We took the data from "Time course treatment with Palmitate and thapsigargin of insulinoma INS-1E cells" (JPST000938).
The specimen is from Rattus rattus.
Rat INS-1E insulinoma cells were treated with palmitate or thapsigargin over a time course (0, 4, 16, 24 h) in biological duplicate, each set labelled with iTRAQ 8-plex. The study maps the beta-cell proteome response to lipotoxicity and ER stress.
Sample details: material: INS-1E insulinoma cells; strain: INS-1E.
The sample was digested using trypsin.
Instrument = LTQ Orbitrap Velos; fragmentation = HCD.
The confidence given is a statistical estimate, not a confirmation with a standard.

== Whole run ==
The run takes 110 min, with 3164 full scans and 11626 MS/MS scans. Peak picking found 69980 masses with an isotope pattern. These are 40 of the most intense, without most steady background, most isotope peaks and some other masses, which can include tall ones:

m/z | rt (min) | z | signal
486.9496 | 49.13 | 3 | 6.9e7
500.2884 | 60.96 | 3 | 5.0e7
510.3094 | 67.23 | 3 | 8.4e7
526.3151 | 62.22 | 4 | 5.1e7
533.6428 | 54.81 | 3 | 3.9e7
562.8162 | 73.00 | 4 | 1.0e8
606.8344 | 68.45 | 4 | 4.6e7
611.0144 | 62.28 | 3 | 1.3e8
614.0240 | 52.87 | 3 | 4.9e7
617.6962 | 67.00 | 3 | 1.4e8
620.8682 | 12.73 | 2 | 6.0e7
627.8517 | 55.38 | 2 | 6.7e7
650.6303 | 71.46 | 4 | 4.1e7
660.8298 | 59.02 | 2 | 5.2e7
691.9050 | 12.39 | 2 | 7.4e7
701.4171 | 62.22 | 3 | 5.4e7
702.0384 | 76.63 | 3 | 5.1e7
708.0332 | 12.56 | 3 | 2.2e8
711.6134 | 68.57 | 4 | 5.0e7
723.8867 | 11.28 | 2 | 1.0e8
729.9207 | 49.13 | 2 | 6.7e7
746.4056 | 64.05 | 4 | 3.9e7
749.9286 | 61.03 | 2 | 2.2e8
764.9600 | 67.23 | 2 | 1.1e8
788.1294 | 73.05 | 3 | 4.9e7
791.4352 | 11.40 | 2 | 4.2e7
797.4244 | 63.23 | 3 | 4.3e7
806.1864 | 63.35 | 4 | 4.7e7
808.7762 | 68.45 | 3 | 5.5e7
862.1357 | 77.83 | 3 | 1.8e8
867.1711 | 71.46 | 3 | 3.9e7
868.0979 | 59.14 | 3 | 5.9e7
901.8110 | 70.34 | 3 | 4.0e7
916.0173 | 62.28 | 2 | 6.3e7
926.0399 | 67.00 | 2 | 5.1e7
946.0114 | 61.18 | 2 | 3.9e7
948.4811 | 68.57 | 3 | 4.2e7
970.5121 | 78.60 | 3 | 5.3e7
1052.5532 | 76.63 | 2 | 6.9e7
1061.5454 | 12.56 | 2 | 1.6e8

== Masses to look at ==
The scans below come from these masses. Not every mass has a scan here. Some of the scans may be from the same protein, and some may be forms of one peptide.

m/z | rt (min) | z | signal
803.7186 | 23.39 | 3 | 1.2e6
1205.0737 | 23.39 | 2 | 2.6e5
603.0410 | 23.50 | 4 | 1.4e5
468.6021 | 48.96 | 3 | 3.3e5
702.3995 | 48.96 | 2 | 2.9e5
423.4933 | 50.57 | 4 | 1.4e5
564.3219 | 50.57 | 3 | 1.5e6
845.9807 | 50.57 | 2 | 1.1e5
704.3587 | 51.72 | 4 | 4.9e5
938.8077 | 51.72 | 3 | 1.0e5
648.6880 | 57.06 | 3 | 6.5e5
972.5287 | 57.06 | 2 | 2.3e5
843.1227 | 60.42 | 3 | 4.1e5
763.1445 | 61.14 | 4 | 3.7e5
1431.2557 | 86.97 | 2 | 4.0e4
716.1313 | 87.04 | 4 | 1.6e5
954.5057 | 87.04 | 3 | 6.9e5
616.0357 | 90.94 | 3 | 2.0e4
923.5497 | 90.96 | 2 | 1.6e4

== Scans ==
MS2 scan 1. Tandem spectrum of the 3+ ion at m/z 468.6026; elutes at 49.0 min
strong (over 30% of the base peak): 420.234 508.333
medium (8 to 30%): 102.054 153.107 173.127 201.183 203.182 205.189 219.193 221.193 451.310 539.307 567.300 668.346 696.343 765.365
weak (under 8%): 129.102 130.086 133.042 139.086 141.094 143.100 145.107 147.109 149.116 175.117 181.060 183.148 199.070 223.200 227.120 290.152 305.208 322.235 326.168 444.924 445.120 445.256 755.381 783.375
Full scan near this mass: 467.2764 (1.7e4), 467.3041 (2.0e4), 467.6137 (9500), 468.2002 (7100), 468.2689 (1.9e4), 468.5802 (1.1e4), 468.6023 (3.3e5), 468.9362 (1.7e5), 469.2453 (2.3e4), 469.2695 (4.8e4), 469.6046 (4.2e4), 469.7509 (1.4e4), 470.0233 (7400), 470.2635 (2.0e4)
Marked peaks: 451.310 is y1, 508.333 is y2, 420.234 is b1, 567.300 is b2, 696.343 is b3, 783.375 is b4, 765.365 is b4-H2O, 539.307 is a2, 668.346 is a3, 755.381 is a4, 102.054 is imm. E, 305.208 is tag ion
Candidates:
- [iTRAQ8plex]-DFESLGK[iTRAQ8plex]	confident

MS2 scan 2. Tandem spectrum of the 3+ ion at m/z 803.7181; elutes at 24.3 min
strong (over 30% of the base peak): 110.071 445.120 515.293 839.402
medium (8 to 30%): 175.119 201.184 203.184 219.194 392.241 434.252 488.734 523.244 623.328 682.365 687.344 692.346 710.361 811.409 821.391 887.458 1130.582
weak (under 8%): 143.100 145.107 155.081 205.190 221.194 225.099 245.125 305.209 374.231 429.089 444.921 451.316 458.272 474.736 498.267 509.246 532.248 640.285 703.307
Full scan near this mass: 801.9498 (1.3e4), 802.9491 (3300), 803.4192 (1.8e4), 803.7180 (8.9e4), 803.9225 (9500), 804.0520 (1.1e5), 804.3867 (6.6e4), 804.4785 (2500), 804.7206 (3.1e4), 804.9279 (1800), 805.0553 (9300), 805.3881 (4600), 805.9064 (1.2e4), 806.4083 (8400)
Marked peaks: 175.119 is y1, 458.272 is y4, 515.293 is y5, 687.344 is y7, 887.458 is y9, 1130.582 is y12, 392.241 is b1, 623.328 is b4, 710.361 is b5, 839.402 is b6, 488.734 is b7^2, 532.248 is b8^2, 640.285 is b10^2, 245.125 is y2-NH3, 498.267 is y5-NH3, 692.346 is b5-H2O, 821.391 is b6-H2O, 523.244 is b8-H2O^2, 703.307 is b12-H2O^2, 682.365 is a5, 811.409 is a6, 155.081 is internal-GP, 225.099 is internal-HS, 110.071 is imm. H, 305.209 is tag ion
Candidates:
- [iTRAQ8plex]-SSSGSEHSTDGSVSLGDGPVSR	confident

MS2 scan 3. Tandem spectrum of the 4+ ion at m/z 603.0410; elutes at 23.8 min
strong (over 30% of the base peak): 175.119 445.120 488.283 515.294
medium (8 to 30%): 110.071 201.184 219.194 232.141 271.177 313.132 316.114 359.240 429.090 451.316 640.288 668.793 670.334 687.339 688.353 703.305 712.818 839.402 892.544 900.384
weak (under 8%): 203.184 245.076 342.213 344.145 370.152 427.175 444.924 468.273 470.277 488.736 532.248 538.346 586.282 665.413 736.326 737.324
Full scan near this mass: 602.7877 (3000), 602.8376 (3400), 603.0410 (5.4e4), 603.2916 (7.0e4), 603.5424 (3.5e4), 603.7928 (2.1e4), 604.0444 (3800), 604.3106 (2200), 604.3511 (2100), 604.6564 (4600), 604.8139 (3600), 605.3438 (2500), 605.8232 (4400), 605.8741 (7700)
Same neutral mass as scan 2, in a different charge state. Recurring here: that scan's b6, b7^2, b8^2, b10^2, y1, y5 and y7.
Marked peaks: 175.119 is y1, 515.294 is y5, 687.339 is y7, 839.402 is b6, 488.736 is b7^2, 532.248 is b8^2, 640.288 is b10^2, 668.793 is b11^2, 703.305 is b12-H2O^2, 110.071 is imm. H, 688.353 is y7 iso1
Candidates:
- [iTRAQ8plex]-SSSGSEHSTDGSVSLGDGPVSR	probable

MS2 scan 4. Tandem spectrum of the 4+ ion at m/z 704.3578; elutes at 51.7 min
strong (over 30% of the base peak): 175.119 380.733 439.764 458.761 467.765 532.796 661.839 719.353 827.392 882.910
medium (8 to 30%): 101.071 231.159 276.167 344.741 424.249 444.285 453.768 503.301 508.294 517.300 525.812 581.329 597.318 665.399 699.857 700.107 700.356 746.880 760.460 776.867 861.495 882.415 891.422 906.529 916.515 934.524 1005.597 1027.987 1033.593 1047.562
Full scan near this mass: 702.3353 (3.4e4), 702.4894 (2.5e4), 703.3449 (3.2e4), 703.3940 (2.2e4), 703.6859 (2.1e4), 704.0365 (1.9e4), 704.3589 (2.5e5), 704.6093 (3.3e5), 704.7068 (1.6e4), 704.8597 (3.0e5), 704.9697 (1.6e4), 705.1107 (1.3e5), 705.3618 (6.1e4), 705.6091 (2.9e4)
Marked peaks: 175.119 is y1, 276.167 is y2, 665.399 is y5, 439.764 is y7^2, 532.796 is y9^2, 597.318 is y10^2, 661.839 is y11^2, 719.353 is y12^2, 776.867 is y13^2, 827.392 is y14^2, 891.422 is y15^2, 1027.987 is y18^2, 231.159 is b1^2, 760.460 is b4, 380.733 is b4^2, 424.249 is b5^2, 934.524 is b6, 467.765 is b6^2, 1033.593 is b7, 517.300 is b7^2, 581.329 is b8^2, 746.880 is b11^2, 861.495 is y7-NH3, 1047.562 is y9-NH3, 882.415 is y15-H2O^2, 882.910 is y15-NH3^2, 916.515 is b6-H2O, 458.761 is b6-H2O^2, 508.294 is b7-H2O^2, 906.529 is a6, 1005.597 is a7, 699.857 is parent-H2O^4, 700.107 is parent-NH3^4, 101.071 is imm. Q, 700.356 is parent-NH3^4 iso1
Candidates:
- [iTRAQ8plex]-RIADSSVQTDDEEGEGRYLLTR	confident

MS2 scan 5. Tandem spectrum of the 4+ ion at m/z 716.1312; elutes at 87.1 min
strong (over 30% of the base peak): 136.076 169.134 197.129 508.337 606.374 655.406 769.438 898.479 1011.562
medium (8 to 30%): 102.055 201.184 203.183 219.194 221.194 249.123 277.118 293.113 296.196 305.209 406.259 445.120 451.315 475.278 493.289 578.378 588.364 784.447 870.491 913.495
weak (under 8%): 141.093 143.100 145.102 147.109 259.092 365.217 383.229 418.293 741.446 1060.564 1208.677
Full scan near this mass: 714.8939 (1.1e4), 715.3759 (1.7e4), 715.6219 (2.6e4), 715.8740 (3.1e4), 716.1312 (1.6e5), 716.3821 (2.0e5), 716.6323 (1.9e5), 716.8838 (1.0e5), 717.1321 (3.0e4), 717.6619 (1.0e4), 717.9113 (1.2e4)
Marked peaks: 451.315 is y1, 508.337 is y2, 655.406 is y3, 784.447 is y4, 913.495 is y5, 1060.564 is y6, 406.259 is b1, 493.289 is b2, 606.374 is b3, 769.438 is b4, 898.479 is b5, 1011.562 is b6, 475.278 is b2-H2O, 588.364 is b3-H2O, 578.378 is a3, 741.446 is a4, 870.491 is a5, 169.134 is internal-PV-CO, 197.129 is internal-PV, 249.123 is internal-FE-CO, 259.092 is internal-EE, 277.118 is internal-FE, 293.113 is internal-YE, 296.196 is internal-PVV, 383.229 is internal-PVVS, 102.055 is imm. E, 136.076 is imm. Y, 305.209 is tag ion
Candidates:
- [iTRAQ8plex]-TSLYEIPVVSSSSFFEEFGK[iTRAQ8plex]	confident

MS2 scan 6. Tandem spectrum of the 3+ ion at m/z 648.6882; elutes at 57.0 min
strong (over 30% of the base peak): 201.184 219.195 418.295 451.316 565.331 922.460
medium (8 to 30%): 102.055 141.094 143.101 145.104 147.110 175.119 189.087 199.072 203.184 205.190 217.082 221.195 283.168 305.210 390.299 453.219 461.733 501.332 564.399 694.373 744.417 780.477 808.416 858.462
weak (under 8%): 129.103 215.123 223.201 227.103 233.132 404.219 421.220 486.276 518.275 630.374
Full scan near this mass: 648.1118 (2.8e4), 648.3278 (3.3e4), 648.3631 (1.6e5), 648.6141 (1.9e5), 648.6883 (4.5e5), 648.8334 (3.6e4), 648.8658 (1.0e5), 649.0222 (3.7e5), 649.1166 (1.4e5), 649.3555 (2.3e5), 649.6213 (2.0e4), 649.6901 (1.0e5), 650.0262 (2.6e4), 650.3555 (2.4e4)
Marked peaks: 451.316 is y1, 564.399 is y2, 780.477 is y4, 418.295 is b1, 565.331 is b2, 694.373 is b3, 808.416 is b4, 922.460 is b5, 501.332 is b2-CH4SO, 630.374 is b3-CH4SO, 744.417 is b4-CH4SO, 858.462 is b5-CH4SO, 390.299 is a1, 189.087 is internal-ES-CO, 199.072 is internal-ES-H2O, 217.082 is internal-ES, 102.055 is imm. E, 305.210 is tag ion
Candidates:
- [iTRAQ8plex]-IM[Oxidation]ENNLESELK[iTRAQ8plex]	confident

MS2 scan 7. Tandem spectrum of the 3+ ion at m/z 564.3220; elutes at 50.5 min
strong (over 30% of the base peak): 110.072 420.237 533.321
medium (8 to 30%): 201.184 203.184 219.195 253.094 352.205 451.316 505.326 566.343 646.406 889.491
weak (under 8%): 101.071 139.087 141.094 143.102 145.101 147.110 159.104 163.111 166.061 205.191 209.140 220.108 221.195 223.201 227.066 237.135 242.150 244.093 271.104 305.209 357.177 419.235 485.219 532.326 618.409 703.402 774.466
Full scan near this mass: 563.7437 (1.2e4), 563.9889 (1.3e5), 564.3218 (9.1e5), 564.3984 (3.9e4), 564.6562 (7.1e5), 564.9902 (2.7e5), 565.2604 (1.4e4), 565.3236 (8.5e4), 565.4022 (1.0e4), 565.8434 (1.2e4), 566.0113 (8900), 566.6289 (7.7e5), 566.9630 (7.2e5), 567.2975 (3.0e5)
Marked peaks: 451.316 is y1, 566.343 is y2, 703.402 is y3, 352.205 is y3^2, 420.237 is b1, 533.321 is b2, 646.406 is b3, 774.466 is b4, 889.491 is b5, 505.326 is a2, 618.409 is a3, 209.140 is internal-VH-CO, 237.135 is internal-VH, 242.150 is internal-LQ, 244.093 is internal-QD, 253.094 is internal-HD, 357.177 is internal-LQD, 101.071 is imm. Q, 110.072 is imm. H, 305.209 is tag ion
Candidates:
- [iTRAQ8plex]-DILQDVHDK[iTRAQ8plex]	confident

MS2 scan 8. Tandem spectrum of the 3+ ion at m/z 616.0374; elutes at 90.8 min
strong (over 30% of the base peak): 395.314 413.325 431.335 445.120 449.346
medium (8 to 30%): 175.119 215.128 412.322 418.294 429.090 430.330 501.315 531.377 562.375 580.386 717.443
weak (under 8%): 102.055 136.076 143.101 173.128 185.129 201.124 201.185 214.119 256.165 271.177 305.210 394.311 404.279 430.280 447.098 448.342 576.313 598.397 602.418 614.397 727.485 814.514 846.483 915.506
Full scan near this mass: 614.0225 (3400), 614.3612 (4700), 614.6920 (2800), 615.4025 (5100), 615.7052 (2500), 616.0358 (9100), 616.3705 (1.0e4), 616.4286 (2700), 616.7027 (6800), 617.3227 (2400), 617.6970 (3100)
Marked peaks: 175.119 is y1, 430.280 is y4, 501.315 is y5, 614.397 is y6, 727.485 is y7, 814.514 is y8, 418.294 is b1, 531.377 is b2, 602.418 is b3, 717.443 is b4, 846.483 is b5, 271.177 is y2-NH3, 915.506 is b6-H2O, 214.119 is internal-AAA, 256.165 is internal-LAA, 102.055 is imm. E, 305.210 is tag ion
Candidates:
- [iTRAQ8plex]-LIADESVSLLAAALR	confident

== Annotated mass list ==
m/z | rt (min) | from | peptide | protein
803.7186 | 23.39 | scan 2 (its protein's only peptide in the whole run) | [iTRAQ8plex]-SSSGSEHSTDGSVSLGDGPVSR | Larp4 (rests on one peptide)
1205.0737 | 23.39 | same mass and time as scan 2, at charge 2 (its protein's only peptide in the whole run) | [iTRAQ8plex]-SSSGSEHSTDGSVSLGDGPVSR | Larp4 (rests on one peptide)
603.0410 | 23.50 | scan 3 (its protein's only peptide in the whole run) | [iTRAQ8plex]-SSSGSEHSTDGSVSLGDGPVSR | Larp4 (rests on one peptide)
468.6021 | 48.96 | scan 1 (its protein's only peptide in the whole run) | [iTRAQ8plex]-DFESLGK[iTRAQ8plex] | Clstn3 (rests on one peptide)
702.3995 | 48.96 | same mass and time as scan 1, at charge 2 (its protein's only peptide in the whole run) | [iTRAQ8plex]-DFESLGK[iTRAQ8plex] | Clstn3 (rests on one peptide)
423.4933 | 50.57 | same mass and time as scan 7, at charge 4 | [iTRAQ8plex]-DILQDVHDK[iTRAQ8plex] | Nup205
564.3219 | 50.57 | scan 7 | [iTRAQ8plex]-DILQDVHDK[iTRAQ8plex] | Nup205
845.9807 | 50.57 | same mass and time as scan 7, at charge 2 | [iTRAQ8plex]-DILQDVHDK[iTRAQ8plex] | Nup205
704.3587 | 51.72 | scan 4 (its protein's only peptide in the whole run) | [iTRAQ8plex]-RIADSSVQTDDEEGEGRYLLTR | Bsn (rests on one peptide)
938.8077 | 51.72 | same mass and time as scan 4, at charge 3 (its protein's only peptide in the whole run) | [iTRAQ8plex]-RIADSSVQTDDEEGEGRYLLTR | Bsn (rests on one peptide)
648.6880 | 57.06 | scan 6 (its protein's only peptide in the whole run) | [iTRAQ8plex]-IM[Oxidation]ENNLESELK[iTRAQ8plex] | Dock7 (rests on one peptide)
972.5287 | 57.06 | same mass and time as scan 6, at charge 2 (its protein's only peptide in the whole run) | [iTRAQ8plex]-IM[Oxidation]ENNLESELK[iTRAQ8plex] | Dock7 (rests on one peptide)
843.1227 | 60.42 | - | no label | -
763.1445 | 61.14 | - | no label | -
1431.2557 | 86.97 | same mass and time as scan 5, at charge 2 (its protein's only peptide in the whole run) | [iTRAQ8plex]-TSLYEIPVVSSSSFFEEFGK[iTRAQ8plex] | Ibtk (rests on one peptide)
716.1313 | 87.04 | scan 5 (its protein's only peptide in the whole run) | [iTRAQ8plex]-TSLYEIPVVSSSSFFEEFGK[iTRAQ8plex] | Ibtk (rests on one peptide)
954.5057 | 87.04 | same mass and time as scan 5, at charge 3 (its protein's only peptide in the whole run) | [iTRAQ8plex]-TSLYEIPVVSSSSFFEEFGK[iTRAQ8plex] | Ibtk (rests on one peptide)
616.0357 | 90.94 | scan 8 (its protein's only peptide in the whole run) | [iTRAQ8plex]-LIADESVSLLAAALR | Mthfd1l (rests on one peptide)
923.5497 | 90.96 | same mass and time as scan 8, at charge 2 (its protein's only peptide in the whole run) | [iTRAQ8plex]-LIADESVSLLAAALR | Mthfd1l (rests on one peptide)